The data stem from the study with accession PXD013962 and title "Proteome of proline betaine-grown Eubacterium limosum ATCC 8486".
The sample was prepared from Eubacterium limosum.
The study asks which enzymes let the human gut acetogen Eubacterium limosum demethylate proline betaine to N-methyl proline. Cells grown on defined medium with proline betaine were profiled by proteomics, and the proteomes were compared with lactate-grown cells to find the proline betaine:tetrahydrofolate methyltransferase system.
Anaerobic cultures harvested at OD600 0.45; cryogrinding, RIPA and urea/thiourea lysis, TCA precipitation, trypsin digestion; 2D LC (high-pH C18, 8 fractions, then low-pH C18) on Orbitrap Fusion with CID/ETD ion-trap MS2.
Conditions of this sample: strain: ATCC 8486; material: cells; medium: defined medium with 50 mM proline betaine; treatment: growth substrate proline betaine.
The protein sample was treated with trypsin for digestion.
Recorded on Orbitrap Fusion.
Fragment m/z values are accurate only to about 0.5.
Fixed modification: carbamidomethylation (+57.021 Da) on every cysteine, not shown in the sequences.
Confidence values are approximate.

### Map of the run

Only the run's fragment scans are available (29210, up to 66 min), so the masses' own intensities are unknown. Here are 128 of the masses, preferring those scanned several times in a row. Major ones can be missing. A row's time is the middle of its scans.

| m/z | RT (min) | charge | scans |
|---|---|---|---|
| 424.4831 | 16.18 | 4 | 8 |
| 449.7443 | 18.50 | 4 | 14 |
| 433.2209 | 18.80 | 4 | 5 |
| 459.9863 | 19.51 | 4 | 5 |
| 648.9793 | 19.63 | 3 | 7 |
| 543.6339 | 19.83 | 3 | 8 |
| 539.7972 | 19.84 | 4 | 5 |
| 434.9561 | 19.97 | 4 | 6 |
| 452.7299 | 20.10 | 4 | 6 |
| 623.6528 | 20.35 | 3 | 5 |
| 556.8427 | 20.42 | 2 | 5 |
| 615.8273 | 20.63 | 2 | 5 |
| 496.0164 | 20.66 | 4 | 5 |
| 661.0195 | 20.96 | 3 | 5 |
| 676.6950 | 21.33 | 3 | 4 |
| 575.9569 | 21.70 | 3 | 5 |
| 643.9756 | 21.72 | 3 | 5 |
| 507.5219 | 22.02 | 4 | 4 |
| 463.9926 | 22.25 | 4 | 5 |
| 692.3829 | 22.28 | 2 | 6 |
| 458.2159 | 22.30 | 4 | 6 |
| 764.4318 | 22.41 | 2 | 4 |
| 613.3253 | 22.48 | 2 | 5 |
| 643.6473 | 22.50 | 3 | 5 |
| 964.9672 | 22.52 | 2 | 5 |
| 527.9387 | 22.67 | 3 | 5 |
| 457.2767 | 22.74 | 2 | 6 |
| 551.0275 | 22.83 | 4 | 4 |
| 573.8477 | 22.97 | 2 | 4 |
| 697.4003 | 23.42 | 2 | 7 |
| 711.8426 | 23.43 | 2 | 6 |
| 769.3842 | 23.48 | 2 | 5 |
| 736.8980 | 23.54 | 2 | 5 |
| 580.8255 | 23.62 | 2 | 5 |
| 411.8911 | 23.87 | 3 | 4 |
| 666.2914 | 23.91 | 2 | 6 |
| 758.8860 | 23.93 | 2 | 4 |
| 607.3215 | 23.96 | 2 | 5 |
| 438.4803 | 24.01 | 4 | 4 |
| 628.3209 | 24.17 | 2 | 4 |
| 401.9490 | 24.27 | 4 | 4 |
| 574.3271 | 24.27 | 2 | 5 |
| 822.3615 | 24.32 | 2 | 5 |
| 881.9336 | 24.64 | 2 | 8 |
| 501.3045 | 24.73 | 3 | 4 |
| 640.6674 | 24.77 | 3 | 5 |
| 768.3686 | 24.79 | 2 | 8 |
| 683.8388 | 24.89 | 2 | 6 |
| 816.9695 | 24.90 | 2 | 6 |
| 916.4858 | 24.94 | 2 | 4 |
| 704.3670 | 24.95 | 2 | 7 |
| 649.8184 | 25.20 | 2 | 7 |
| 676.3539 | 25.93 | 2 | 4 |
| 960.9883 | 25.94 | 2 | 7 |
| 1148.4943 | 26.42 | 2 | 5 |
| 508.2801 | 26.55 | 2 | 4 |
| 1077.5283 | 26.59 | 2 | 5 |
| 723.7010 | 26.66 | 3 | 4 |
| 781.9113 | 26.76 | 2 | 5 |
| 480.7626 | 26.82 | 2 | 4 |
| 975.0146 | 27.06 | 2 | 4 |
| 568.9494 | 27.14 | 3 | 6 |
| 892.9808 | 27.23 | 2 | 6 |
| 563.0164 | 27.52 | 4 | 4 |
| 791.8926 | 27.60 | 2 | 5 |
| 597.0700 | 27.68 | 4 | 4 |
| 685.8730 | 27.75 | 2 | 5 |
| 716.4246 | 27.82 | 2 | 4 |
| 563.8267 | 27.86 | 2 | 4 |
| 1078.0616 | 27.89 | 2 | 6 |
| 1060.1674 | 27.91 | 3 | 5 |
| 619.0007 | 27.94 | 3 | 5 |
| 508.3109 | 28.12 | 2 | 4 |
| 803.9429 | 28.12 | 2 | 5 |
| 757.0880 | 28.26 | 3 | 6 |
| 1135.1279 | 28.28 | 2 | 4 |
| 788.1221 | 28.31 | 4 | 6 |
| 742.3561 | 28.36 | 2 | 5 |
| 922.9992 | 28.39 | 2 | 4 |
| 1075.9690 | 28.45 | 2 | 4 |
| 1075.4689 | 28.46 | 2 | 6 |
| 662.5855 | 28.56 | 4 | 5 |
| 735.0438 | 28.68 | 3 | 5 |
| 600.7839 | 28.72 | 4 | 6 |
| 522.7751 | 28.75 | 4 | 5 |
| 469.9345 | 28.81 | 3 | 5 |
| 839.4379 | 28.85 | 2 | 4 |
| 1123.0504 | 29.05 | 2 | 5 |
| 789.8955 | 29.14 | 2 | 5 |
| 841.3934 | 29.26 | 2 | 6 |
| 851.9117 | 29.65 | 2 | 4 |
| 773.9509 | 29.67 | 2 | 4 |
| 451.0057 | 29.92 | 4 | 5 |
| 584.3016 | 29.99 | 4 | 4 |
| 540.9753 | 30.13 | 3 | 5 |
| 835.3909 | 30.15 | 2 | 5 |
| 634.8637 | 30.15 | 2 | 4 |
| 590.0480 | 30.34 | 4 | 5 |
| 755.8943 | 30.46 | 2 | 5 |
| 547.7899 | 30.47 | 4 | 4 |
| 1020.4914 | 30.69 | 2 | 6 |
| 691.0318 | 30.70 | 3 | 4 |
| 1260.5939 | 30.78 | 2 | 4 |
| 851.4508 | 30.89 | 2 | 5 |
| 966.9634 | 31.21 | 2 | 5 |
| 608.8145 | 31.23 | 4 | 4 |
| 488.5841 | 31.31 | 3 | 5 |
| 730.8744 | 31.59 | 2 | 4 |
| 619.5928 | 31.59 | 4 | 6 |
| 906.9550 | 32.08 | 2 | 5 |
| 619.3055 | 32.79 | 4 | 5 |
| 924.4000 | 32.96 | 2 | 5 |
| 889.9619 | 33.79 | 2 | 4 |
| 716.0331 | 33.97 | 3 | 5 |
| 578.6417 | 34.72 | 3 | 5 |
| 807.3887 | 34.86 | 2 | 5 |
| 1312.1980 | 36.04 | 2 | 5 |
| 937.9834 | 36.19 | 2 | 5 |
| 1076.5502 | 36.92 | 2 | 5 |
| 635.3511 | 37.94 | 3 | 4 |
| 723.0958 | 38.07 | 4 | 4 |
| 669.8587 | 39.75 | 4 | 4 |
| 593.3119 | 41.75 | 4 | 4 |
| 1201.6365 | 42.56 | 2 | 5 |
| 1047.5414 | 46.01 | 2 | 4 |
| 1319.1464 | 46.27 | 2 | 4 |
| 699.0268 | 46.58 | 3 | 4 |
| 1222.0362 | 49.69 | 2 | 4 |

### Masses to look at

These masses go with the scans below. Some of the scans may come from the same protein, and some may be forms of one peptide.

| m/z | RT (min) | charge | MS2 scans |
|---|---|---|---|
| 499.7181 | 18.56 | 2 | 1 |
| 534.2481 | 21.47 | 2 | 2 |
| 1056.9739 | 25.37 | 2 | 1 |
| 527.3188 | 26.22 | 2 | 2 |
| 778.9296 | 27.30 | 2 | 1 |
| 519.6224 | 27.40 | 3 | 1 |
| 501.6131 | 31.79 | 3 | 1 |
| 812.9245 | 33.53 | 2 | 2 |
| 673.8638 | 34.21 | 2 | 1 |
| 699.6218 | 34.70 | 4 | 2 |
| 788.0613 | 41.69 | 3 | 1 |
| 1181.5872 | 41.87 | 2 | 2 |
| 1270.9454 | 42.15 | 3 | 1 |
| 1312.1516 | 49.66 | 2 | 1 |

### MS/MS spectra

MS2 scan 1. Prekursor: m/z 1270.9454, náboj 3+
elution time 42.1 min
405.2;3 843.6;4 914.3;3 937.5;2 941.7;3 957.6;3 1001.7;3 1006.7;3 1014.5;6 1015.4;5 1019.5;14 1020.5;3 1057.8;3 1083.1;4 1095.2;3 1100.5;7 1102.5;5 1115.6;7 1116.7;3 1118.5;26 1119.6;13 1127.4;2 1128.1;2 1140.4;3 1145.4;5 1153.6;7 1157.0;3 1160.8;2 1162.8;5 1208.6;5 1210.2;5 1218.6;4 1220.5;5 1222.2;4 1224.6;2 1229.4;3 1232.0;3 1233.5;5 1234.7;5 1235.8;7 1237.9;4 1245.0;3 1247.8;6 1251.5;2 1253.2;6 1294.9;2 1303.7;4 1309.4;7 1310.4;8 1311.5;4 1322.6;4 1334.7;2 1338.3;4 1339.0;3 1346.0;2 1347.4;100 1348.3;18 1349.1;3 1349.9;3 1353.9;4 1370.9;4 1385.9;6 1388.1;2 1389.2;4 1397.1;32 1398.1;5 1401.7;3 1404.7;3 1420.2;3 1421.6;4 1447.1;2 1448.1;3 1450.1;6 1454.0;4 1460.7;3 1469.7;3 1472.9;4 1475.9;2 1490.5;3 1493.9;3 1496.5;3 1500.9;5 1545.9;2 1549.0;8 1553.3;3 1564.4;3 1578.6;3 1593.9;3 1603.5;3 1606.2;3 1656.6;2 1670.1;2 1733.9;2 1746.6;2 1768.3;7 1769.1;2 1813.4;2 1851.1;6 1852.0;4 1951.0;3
Likeliest peptide: LAN[+0.9840]GDSFEAIVPQYLIDEQISDYITGNPDQNIEK
Posterior probability: 75%
Protein: ATP-dependent zinc metalloprotease FtsH (ftsH, A0AAC9QTL7), if the peptide is right
Peak annotations: [(843.6, "y7"), (957.6, "y8"), (1014.5, "y9"), (1015.4, "y9 isotope"), (1019.5, "b10"), (1020.5, "b10 isotope"), (1115.6, "y10"), (1116.7, "y10 isotope"), (1118.5, "b11"), (1119.6, "b11 isotope"), (1347.4, "y23(2+)"), (1397.1, "y24(2+)"), (1553.3, "y27(2+)"), (1593.9, "y14")]

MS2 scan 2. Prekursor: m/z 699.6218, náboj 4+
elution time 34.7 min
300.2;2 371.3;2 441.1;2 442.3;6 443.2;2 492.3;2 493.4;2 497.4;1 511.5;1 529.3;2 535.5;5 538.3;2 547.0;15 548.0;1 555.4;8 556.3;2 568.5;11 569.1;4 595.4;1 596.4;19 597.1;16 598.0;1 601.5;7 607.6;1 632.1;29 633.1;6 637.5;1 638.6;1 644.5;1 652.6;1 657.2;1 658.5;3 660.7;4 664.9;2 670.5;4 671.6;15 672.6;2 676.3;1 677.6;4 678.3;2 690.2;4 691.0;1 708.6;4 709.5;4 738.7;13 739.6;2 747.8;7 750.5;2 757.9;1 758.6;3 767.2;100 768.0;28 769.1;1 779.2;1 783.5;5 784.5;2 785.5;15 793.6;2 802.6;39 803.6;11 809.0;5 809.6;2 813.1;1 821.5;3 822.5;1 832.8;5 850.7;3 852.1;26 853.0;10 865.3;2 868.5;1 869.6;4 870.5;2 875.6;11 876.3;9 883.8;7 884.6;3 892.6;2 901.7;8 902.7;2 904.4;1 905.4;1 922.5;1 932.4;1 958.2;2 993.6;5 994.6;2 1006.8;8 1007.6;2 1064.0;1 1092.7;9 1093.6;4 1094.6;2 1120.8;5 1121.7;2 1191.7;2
Likeliest peptide: unknown

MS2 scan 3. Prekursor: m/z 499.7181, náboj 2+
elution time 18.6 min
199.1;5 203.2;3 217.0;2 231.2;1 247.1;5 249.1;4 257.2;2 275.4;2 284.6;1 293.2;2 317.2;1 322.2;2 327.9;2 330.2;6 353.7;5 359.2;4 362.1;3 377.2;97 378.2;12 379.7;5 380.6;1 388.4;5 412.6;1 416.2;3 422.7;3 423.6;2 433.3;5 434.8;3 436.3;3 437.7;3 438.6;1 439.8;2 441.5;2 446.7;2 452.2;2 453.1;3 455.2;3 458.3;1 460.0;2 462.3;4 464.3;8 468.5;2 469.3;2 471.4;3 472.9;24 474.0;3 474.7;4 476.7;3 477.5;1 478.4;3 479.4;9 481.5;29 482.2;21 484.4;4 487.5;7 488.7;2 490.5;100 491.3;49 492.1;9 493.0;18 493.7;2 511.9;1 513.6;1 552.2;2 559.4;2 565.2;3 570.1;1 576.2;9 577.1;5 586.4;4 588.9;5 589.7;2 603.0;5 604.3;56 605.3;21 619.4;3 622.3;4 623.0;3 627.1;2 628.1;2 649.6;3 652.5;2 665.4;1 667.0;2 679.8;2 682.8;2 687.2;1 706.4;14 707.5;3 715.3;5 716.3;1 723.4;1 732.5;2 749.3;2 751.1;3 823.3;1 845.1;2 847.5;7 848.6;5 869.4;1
Likeliest peptide: EYSEIKDD
Posterior probability: 99%
Protein: Crp/Fnr family transcriptional regulator (B2M23_14495, A0AAC9QVZ0)
Peak annotations: [(249.1, "y2"), (293.2, "b2"), (359.2, "y3-H2O"), (362.1, "b3-H2O"), (377.2, "y3"), (378.2, "y3 isotope"), (604.3, "b5-H2O"), (605.3, "b5-H2O isotope"), (619.4, "y5"), (622.3, "b5"), (706.4, "y6"), (707.5, "y6 isotope")]

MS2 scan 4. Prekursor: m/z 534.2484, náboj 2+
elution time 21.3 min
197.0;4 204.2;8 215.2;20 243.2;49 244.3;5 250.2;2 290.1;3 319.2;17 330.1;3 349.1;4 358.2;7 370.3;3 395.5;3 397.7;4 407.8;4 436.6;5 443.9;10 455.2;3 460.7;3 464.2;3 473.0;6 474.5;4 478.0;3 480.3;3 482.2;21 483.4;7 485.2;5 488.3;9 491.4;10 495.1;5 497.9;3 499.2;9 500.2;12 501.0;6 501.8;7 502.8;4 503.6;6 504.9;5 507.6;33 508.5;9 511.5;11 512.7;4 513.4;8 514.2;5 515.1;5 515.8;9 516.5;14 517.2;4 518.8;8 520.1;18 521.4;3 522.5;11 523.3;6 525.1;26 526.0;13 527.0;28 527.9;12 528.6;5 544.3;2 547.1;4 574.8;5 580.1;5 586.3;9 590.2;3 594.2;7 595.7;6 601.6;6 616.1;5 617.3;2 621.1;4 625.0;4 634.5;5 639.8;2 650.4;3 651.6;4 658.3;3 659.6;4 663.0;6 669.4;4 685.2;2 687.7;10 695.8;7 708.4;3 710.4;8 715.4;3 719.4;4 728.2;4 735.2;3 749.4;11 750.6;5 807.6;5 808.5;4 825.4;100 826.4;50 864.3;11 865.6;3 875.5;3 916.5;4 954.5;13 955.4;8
Likeliest peptide: not identified

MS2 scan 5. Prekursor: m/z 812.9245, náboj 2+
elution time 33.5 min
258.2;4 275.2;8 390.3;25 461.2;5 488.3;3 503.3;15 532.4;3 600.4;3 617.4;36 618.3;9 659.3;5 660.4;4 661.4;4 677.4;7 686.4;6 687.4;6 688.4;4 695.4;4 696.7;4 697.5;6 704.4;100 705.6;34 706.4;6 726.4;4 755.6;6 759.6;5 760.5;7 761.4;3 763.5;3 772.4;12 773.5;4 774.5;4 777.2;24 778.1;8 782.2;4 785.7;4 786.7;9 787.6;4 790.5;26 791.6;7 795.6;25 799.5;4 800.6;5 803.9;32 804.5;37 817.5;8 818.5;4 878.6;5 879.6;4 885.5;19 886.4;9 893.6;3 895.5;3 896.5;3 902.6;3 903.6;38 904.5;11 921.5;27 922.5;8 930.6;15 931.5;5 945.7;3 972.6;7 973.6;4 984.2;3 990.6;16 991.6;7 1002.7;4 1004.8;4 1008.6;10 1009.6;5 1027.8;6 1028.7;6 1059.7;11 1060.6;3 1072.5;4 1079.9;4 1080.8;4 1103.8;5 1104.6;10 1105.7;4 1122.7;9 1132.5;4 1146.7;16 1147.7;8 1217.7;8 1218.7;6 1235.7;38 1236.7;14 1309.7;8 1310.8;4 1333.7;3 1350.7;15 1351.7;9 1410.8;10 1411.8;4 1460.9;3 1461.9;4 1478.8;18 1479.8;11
Likeliest peptide: TLTYSELLSNLDQK
Posterior probability: 99%
Protein: ATP-dependent zinc metalloprotease FtsH (ftsH, A0AAC9QTL7)
Peak annotations: [(258.2, "y2-NH3"), (275.2, "y2"), (390.3, "y3"), (503.3, "y4"), (600.4, "y5-NH3"), (617.4, "y5"), (618.3, "y5 isotope"), (677.4, "b6-H2O"), (686.4, "y6-H2O"), (687.4, "y6-NH3"), (695.4, "b6"), (704.4, "y6"), (705.6, "y6 isotope"), (790.5, "b7-H2O"), (791.6, "b7-H2O isotope"), (799.5, "y7-H2O"), (800.6, "y7-NH3"), (803.9, "precursor-H2O(2+)"), (817.5, "y7"), (818.5, "y7 isotope"), (903.6, "b8-H2O"), (904.5, "b8-H2O isotope"), (921.5, "b8"), (922.5, "b8 isotope"), (930.6, "y8"), (931.5, "y8 isotope"), (990.6, "b9-H2O"), (991.6, "b9-H2O isotope"), (1008.6, "b9"), (1009.6, "b9 isotope"), (1059.7, "y9"), (1060.6, "y9 isotope"), (1104.6, "b10-H2O"), (1122.7, "b10"), (1146.7, "y10"), (1147.7, "y10 isotope"), (1217.7, "b11-H2O"), (1235.7, "b11"), (1236.7, "b11 isotope"), (1309.7, "y11"), (1310.8, "y11 isotope"), (1333.7, "b12-NH3"), (1350.7, "b12"), (1351.7, "b12 isotope"), (1410.8, "y12"), (1411.8, "y12 isotope"), (1460.9, "b13-H2O"), (1478.8, "b13"), (1479.8, "b13 isotope")]

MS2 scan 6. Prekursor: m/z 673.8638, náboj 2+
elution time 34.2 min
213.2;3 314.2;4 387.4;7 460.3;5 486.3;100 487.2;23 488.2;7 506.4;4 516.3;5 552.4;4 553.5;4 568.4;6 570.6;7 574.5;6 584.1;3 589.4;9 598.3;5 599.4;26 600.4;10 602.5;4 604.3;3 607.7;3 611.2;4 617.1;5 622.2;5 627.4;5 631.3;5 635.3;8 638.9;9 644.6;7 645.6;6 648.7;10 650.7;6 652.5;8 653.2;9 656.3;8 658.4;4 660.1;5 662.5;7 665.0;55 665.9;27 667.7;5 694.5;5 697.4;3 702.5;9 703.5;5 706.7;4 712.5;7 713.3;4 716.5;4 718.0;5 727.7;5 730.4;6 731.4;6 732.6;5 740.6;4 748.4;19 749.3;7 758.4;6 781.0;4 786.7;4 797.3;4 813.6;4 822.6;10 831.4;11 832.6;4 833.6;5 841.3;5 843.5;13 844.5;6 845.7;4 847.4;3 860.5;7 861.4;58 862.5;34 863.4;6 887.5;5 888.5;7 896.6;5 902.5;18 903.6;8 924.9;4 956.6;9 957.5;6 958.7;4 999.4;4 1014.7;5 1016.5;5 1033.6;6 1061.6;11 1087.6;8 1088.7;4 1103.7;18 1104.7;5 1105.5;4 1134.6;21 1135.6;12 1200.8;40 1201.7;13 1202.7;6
Likeliest peptide: VITMAELEEAIK
Posterior probability: 99%
Protein: ATP-dependent zinc metalloprotease FtsH (ftsH, A0AAC9QTL7)
Peak annotations: [(213.2, "b2"), (460.3, "y4"), (516.3, "b5"), (589.4, "y5"), (627.4, "b6-H2O"), (665.0, "precursor-H2O(2+)"), (702.5, "y6"), (703.5, "y6 isotope"), (758.4, "b7"), (813.6, "y7-H2O"), (831.4, "y7"), (887.5, "b8"), (902.5, "y8"), (903.6, "y8 isotope"), (1033.6, "y9"), (1087.6, "b10"), (1088.7, "b10 isotope"), (1134.6, "y10"), (1135.6, "y10 isotope"), (1200.8, "b11"), (1201.7, "b11 isotope")]

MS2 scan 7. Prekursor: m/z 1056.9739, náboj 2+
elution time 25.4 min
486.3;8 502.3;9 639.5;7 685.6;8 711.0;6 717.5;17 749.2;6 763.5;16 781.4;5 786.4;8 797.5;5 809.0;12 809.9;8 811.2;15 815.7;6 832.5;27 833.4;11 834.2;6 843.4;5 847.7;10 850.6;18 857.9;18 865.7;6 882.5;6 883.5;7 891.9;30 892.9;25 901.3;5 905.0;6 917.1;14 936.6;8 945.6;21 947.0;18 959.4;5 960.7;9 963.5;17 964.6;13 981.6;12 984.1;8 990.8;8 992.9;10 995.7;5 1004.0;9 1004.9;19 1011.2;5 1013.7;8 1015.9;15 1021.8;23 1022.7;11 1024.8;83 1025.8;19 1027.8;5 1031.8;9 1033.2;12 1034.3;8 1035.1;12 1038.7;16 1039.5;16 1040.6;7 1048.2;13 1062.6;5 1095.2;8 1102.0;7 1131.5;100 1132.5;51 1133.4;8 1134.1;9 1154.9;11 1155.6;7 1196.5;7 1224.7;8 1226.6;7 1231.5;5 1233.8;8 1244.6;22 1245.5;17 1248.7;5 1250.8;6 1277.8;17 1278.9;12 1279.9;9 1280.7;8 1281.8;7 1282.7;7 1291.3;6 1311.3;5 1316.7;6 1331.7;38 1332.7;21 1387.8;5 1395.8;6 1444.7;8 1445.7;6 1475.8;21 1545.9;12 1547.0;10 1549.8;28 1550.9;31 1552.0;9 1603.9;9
Likeliest peptide: GM[+15.9949]AAGYTISLPSDDSQHMSK via the M+1 peak
Posterior probability: 99%
Protein: ATP-dependent zinc metalloprotease FtsH (ftsH, A0AAC9QTL7)
Peak annotations: [(502.3, "y4"), (717.5, "y6"), (763.5, "b8-H2O"), (781.4, "b8"), (832.5, "y7"), (833.4, "y7 isotope"), (850.6, "b9-H2O"), (883.5, "y16(2+)"), (963.5, "b10-H2O"), (964.6, "b10-H2O isotope"), (981.6, "b10"), (1131.5, "y10"), (1132.5, "y10 isotope"), (1226.6, "y11-H2O"), (1244.6, "y11"), (1245.5, "y11 isotope"), (1280.7, "b13"), (1281.8, "b13 isotope"), (1331.7, "y12"), (1332.7, "y12 isotope"), (1395.8, "b14"), (1444.7, "y13"), (1445.7, "y13 isotope"), (1545.9, "y14"), (1547.0, "y14 isotope")]

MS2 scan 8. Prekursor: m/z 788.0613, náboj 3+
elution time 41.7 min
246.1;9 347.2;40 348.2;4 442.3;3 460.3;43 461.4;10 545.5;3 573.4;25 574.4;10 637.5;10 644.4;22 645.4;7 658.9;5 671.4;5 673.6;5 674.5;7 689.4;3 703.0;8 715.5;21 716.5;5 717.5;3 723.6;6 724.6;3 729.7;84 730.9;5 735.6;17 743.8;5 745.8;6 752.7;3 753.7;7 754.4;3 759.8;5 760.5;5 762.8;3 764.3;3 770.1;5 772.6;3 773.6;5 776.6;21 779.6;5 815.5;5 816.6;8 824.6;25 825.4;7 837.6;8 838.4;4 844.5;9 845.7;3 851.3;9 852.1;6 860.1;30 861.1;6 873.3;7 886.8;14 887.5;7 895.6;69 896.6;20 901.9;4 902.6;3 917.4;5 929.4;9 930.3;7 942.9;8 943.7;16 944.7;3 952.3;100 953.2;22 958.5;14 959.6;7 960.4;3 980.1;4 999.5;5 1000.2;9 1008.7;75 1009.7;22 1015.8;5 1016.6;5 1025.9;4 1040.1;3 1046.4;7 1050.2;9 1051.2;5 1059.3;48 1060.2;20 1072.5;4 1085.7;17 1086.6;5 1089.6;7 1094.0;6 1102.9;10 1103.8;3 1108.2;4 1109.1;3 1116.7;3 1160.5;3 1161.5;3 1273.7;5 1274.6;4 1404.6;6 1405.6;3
Likeliest peptide: GTPGFTGADLENLMNEAALLTAR
Posterior probability: 99%
Protein: ATP-dependent zinc metalloprotease FtsH (ftsH, A0AAC9QTL7)
Peak annotations: [(246.1, "y2"), (347.2, "y3"), (460.3, "y4 or b5"), (573.4, "y5"), (574.4, "y5 isotope"), (637.5, "b13(2+)"), (644.4, "y6"), (645.4, "y6 isotope"), (658.9, "y12(2+)"), (671.4, "b8-H2O"), (689.4, "b8"), (715.5, "y7"), (716.5, "y7 isotope"), (723.6, "y13(2+)"), (824.6, "b16(2+)"), (837.6, "y15(2+)"), (844.5, "y8"), (845.7, "y8 isotope"), (860.1, "b17(2+)"), (895.6, "b18(2+)"), (917.4, "b10"), (952.3, "y18(2+) or b19(2+)"), (958.5, "y9"), (959.6, "y9 isotope"), (1008.7, "b20(2+)"), (1046.4, "b11"), (1050.2, "b21-H2O(2+)"), (1059.3, "b21(2+)"), (1085.7, "b22-H2O(2+)"), (1089.6, "y10"), (1102.9, "y21(2+)"), (1160.5, "b12"), (1273.7, "b13"), (1274.6, "b13 isotope"), (1404.6, "b14"), (1405.6, "b14 isotope")]

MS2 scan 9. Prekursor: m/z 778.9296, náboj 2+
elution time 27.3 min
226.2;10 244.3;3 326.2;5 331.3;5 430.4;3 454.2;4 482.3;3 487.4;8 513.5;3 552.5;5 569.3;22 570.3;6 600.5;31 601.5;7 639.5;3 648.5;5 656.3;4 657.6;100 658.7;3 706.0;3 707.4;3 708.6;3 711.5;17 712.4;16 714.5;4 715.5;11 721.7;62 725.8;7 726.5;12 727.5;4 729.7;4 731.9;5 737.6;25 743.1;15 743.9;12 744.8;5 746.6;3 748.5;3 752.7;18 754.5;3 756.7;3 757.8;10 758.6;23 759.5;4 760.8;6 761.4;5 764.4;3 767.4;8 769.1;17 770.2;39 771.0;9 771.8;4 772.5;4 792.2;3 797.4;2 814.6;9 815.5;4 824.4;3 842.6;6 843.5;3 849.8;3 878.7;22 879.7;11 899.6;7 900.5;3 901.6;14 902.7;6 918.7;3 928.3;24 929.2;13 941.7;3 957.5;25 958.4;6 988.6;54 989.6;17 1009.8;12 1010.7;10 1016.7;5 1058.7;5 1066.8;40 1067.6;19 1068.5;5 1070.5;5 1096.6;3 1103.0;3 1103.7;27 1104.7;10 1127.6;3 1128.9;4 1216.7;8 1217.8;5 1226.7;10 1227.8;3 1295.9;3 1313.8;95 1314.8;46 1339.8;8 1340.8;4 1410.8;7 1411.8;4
Likeliest peptide: DKPLDSSVDLGVIAK
Posterior probability: 99%
Protein: ATP-dependent zinc metalloprotease FtsH (ftsH, A0AAC9QTL7)
Peak annotations: [(226.2, "b2-H2O"), (244.3, "b2"), (331.3, "y3"), (430.4, "y4"), (454.2, "b4"), (487.4, "y5"), (569.3, "b5"), (570.3, "b5 isotope"), (600.5, "y6"), (601.5, "y6 isotope"), (639.5, "b6-NH3"), (656.3, "b6"), (657.6, "y13(2+)"), (715.5, "y7"), (721.7, "y14(2+)"), (770.2, "precursor-H2O(2+)"), (814.6, "y8"), (815.5, "y8 isotope"), (824.4, "b8-H2O"), (842.6, "b8"), (843.5, "b8 isotope"), (901.6, "y9"), (902.7, "y9 isotope"), (957.5, "b9"), (958.4, "b9 isotope"), (988.6, "y10"), (989.6, "y10 isotope"), (1070.5, "b10"), (1103.7, "y11"), (1104.7, "y11 isotope"), (1127.6, "b11"), (1216.7, "y12"), (1217.8, "y12 isotope"), (1226.7, "b12"), (1227.8, "b12 isotope"), (1313.8, "y13"), (1314.8, "y13 isotope"), (1339.8, "b13"), (1340.8, "b13 isotope"), (1410.8, "b14"), (1411.8, "b14 isotope")]

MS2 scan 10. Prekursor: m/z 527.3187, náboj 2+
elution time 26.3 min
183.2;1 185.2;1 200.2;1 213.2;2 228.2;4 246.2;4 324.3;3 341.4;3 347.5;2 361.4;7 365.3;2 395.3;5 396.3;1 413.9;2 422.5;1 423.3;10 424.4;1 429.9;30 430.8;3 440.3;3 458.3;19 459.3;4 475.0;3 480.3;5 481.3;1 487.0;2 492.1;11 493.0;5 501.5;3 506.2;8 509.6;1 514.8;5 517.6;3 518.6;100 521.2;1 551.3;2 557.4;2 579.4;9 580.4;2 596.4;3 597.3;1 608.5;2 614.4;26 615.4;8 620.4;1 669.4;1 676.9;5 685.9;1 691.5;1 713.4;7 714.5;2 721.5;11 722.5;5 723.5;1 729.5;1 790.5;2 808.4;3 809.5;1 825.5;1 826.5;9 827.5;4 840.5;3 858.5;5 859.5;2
Likeliest peptide: QVLVGVPDVK
Posterior probability: 99%
Protein: ATP-dependent zinc metalloprotease FtsH (ftsH, A0AAC9QTL7)
Peak annotations: [(246.2, "y2"), (324.3, "b3-NH3"), (341.4, "b3"), (413.9, "y8(2+)"), (423.3, "b4-NH3"), (424.4, "b4-NH3 isotope"), (440.3, "b4"), (458.3, "y4"), (459.3, "y4 isotope"), (480.3, "b5-NH3"), (481.3, "b5-NH3 isotope"), (518.6, "precursor-H2O(2+)"), (557.4, "y5"), (579.4, "b6-NH3"), (580.4, "b6-NH3 isotope"), (614.4, "y6"), (615.4, "y6 isotope"), (713.4, "y7"), (714.5, "y7 isotope"), (790.5, "b8-H2O"), (808.4, "b8"), (826.5, "y8"), (827.5, "y8 isotope")]

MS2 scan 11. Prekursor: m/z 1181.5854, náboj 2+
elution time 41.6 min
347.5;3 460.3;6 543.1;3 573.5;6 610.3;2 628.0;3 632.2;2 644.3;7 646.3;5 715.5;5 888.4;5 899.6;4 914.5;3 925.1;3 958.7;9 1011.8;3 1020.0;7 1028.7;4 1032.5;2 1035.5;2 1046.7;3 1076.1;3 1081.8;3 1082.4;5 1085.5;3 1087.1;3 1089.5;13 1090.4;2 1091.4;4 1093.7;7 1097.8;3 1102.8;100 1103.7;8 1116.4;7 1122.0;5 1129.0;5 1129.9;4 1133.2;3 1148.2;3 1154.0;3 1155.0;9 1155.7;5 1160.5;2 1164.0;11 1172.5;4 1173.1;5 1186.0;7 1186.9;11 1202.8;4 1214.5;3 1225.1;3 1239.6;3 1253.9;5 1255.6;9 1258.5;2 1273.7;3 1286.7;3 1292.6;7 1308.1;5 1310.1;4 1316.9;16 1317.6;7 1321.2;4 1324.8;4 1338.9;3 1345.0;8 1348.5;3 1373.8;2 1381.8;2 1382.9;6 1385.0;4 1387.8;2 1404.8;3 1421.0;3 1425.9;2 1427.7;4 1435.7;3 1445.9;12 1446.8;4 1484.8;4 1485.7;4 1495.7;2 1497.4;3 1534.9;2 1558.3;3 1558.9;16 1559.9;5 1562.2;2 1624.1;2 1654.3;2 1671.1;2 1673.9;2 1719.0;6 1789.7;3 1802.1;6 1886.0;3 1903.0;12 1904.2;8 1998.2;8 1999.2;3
Same neutral mass as scan 8, at another charge and at about the same time. Shared peaks include that scan's b12, b13, b14, y5, y7, y9, y10 and y21(2+).
Likeliest peptide: GTPGFTGADLENLMNEAALLTAR
Posterior probability: 99%
Protein: ATP-dependent zinc metalloprotease FtsH (ftsH, A0AAC9QTL7)
Peak annotations: [(573.5, "y5"), (715.5, "y7"), (899.6, "b10-H2O"), (958.7, "y9"), (1028.7, "b11-H2O"), (1046.7, "b11"), (1089.5, "y10"), (1090.4, "y10 isotope"), (1102.8, "y21(2+)"), (1160.5, "b12"), (1202.8, "y11"), (1255.6, "b13-H2O"), (1273.7, "b13"), (1316.9, "y12"), (1387.8, "b14-NH3"), (1404.8, "b14"), (1427.7, "y13-H2O"), (1445.9, "y13"), (1446.8, "y13 isotope"), (1558.9, "y14"), (1559.9, "y14 isotope"), (1673.9, "y15"), (1719.0, "b17"), (1789.7, "b18"), (1802.1, "y17"), (1903.0, "y18 or b19"), (1998.2, "b20-H2O")]

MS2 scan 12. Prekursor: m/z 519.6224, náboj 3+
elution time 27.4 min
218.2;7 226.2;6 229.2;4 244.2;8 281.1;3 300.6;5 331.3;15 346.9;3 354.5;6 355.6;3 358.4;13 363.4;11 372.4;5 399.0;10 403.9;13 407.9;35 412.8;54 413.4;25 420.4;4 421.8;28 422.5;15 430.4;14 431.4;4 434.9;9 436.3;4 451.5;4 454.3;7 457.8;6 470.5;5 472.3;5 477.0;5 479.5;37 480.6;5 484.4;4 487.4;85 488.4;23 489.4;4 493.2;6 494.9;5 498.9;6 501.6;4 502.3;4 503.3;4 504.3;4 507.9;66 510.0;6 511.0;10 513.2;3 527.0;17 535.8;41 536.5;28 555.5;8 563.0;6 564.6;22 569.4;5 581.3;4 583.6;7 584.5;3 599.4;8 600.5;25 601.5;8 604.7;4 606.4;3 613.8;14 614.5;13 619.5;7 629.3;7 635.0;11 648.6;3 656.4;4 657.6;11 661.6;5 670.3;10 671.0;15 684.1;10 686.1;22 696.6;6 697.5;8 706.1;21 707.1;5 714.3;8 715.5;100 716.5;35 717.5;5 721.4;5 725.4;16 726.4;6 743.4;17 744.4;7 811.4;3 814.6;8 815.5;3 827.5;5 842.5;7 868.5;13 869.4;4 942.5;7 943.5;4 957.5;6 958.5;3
The same neutral mass as scan 9, at another charge and at about the same time. Recurring here: that scan's b9, y3, y4, y5, y6, y7, y8 and y13(2+).
Likeliest peptide: DKPLDSSVDLGVIAK
Posterior probability: 99%
Protein: ATP-dependent zinc metalloprotease FtsH (ftsH, A0AAC9QTL7)
Peak annotations: [(218.2, "y2"), (226.2, "b2-H2O"), (244.2, "b2"), (331.3, "y3"), (358.4, "y7(2+)"), (363.4, "b7-H2O(2+)"), (407.9, "y8(2+)"), (412.8, "b8-H2O(2+)"), (421.8, "b8(2+)"), (430.4, "y4"), (431.4, "y4 isotope"), (436.3, "b4-H2O"), (454.3, "b4"), (479.5, "b9(2+)"), (487.4, "y5"), (488.4, "y5 isotope"), (527.0, "b10-H2O(2+)"), (535.8, "b10(2+)"), (564.6, "b11(2+)"), (569.4, "b5"), (600.5, "y6"), (601.5, "y6 isotope"), (613.8, "b12(2+)"), (656.4, "b6"), (657.6, "y13(2+)"), (670.3, "b13(2+)"), (706.1, "b14(2+)"), (715.5, "y7"), (716.5, "y7 isotope"), (725.4, "b7-H2O"), (743.4, "b7"), (744.4, "b7 isotope"), (814.6, "y8"), (815.5, "y8 isotope"), (842.5, "b8"), (957.5, "b9"), (958.5, "b9 isotope")]

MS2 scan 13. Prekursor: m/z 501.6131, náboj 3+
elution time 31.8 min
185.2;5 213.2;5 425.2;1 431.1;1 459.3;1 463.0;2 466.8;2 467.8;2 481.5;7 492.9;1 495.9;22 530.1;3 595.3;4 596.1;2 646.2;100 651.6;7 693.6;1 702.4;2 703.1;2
Likeliest peptide: VITMAELEEAIKR
Posterior probability: 90%
Protein: ATP-dependent zinc metalloprotease FtsH (ftsH, A0AAC9QTL7)
Peak annotations: [(185.2, "a2"), (213.2, "b2"), (495.9, "precursor-H2O(3+)"), (530.1, "y9(2+)"), (595.3, "y10(2+)"), (646.2, "y11(2+)")]

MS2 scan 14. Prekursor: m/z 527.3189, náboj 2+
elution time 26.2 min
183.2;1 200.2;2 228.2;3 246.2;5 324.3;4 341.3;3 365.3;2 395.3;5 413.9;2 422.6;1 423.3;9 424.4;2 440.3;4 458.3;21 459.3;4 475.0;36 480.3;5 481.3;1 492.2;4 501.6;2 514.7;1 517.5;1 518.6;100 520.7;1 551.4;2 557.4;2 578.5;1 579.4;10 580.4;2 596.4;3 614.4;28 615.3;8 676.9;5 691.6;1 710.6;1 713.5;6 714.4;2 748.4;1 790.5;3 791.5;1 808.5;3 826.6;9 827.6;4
The same precursor as scan 10 and at about the same time. Shared peaks include scan 10's b3, y2, y4, y5, y6, y7 and y8.
Likeliest peptide: QVLVGVPDVK
Posterior probability: 99%
Protein: ATP-dependent zinc metalloprotease FtsH (ftsH, A0AAC9QTL7)
Peak annotations: [(228.2, "b2"), (246.2, "y2"), (324.3, "b3-NH3"), (341.3, "b3"), (423.3, "b4-NH3"), (424.4, "b4-NH3 isotope"), (458.3, "y4"), (459.3, "y4 isotope"), (480.3, "b5-NH3"), (481.3, "b5-NH3 isotope"), (518.6, "precursor-H2O(2+)"), (557.4, "y5"), (579.4, "b6-NH3"), (580.4, "b6-NH3 isotope"), (614.4, "y6"), (615.3, "y6 isotope"), (713.5, "y7"), (714.4, "y7 isotope"), (790.5, "b8-H2O"), (826.6, "y8"), (827.6, "y8 isotope")]

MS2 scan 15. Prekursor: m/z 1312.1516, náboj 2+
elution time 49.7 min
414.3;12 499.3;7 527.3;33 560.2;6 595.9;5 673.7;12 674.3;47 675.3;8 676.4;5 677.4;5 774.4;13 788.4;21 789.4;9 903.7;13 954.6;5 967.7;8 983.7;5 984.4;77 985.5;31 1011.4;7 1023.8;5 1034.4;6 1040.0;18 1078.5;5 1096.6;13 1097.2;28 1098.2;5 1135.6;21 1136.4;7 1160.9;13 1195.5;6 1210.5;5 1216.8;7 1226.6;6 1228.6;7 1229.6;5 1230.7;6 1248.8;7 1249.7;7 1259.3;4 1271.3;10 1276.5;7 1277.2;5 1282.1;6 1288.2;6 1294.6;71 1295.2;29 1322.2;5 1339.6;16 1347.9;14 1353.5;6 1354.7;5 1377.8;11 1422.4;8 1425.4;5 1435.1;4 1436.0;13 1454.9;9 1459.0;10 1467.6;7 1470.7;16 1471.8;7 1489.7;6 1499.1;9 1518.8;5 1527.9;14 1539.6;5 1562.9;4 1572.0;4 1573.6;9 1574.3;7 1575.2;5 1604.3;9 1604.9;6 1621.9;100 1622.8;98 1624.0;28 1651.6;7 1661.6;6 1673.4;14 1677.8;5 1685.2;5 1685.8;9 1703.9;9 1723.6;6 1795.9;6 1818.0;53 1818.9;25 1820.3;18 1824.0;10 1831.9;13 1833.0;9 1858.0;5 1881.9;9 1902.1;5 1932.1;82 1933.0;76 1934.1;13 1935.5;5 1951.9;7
Likeliest peptide: unknown

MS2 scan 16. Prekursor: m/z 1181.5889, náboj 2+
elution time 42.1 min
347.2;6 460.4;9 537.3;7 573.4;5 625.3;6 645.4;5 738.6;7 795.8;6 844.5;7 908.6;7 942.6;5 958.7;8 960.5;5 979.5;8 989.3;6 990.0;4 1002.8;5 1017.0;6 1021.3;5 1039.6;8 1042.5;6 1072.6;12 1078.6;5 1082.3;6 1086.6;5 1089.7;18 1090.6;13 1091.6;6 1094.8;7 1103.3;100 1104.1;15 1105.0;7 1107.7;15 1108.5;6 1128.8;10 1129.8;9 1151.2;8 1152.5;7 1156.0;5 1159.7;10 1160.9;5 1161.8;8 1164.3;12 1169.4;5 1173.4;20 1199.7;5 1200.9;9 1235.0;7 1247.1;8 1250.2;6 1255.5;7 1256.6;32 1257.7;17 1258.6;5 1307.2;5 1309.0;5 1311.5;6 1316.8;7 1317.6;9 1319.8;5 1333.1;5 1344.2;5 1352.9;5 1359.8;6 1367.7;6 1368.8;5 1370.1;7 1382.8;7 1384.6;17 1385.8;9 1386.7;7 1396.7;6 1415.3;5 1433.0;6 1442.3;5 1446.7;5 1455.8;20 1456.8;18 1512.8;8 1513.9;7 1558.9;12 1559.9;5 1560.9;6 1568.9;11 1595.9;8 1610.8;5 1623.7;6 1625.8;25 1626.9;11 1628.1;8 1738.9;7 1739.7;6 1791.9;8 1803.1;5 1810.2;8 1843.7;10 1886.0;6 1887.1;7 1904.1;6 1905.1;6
Same neutral mass as scan 8, at another charge and at about the same time. The peaks in common include that scan's y3, y5, y8, y9 and y10.
Likeliest peptide: GTPGFTGADLENLMNEAALLTAR
Posterior probability: 90%
Protein: ATP-dependent zinc metalloprotease FtsH (ftsH, A0AAC9QTL7)
Peak annotations: [(347.2, "y3"), (460.4, "y4 or b5"), (573.4, "y5"), (844.5, "y8"), (958.7, "y9"), (1072.6, "y10-NH3"), (1089.7, "y10"), (1090.6, "y10 isotope"), (1256.6, "b13-NH3"), (1257.7, "b13-NH3 isotope"), (1316.8, "y12"), (1558.9, "y14"), (1559.9, "y14 isotope")]

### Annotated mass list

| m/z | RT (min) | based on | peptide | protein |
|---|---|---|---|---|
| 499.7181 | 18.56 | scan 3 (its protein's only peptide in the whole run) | EYSEIKDD | Crp/Fnr family transcriptional regulator (A0AAC9QVZ0) (rests on one peptide) |
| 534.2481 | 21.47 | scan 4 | not assigned | - |
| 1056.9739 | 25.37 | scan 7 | GM[+15.9949]AAGYTISLPSDDSQHMSK via the M+1 peak | ftsH |
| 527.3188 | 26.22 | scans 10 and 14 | QVLVGVPDVK | ftsH |
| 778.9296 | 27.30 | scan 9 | DKPLDSSVDLGVIAK | ftsH |
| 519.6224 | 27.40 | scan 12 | DKPLDSSVDLGVIAK | ftsH |
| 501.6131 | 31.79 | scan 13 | VITMAELEEAIKR | ftsH |
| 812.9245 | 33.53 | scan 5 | TLTYSELLSNLDQK | ftsH |
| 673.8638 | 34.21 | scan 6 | VITMAELEEAIK | ftsH |
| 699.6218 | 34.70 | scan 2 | not assigned | - |
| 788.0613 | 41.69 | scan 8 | GTPGFTGADLENLMNEAALLTAR | ftsH |
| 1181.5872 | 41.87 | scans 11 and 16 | GTPGFTGADLENLMNEAALLTAR | ftsH |
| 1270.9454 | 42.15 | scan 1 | LAN[+0.9840]GDSFEAIVPQYLIDEQISDYITGNPDQNIEK (uncertain) | ftsH, if the peptide is right |
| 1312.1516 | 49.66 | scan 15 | not assigned | - |

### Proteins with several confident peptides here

- Scans 5, 6, 7, 8, 9, 10, 11, 12, 13, 14 and 16: 7 peptides of ATP-dependent zinc metalloprotease FtsH (ftsH, A0AAC9QTL7). These scans cover residues 34-47, 328-337, 349-386, 391-403 and 452-471 of its 627 residues. Scan 1 may belong here too.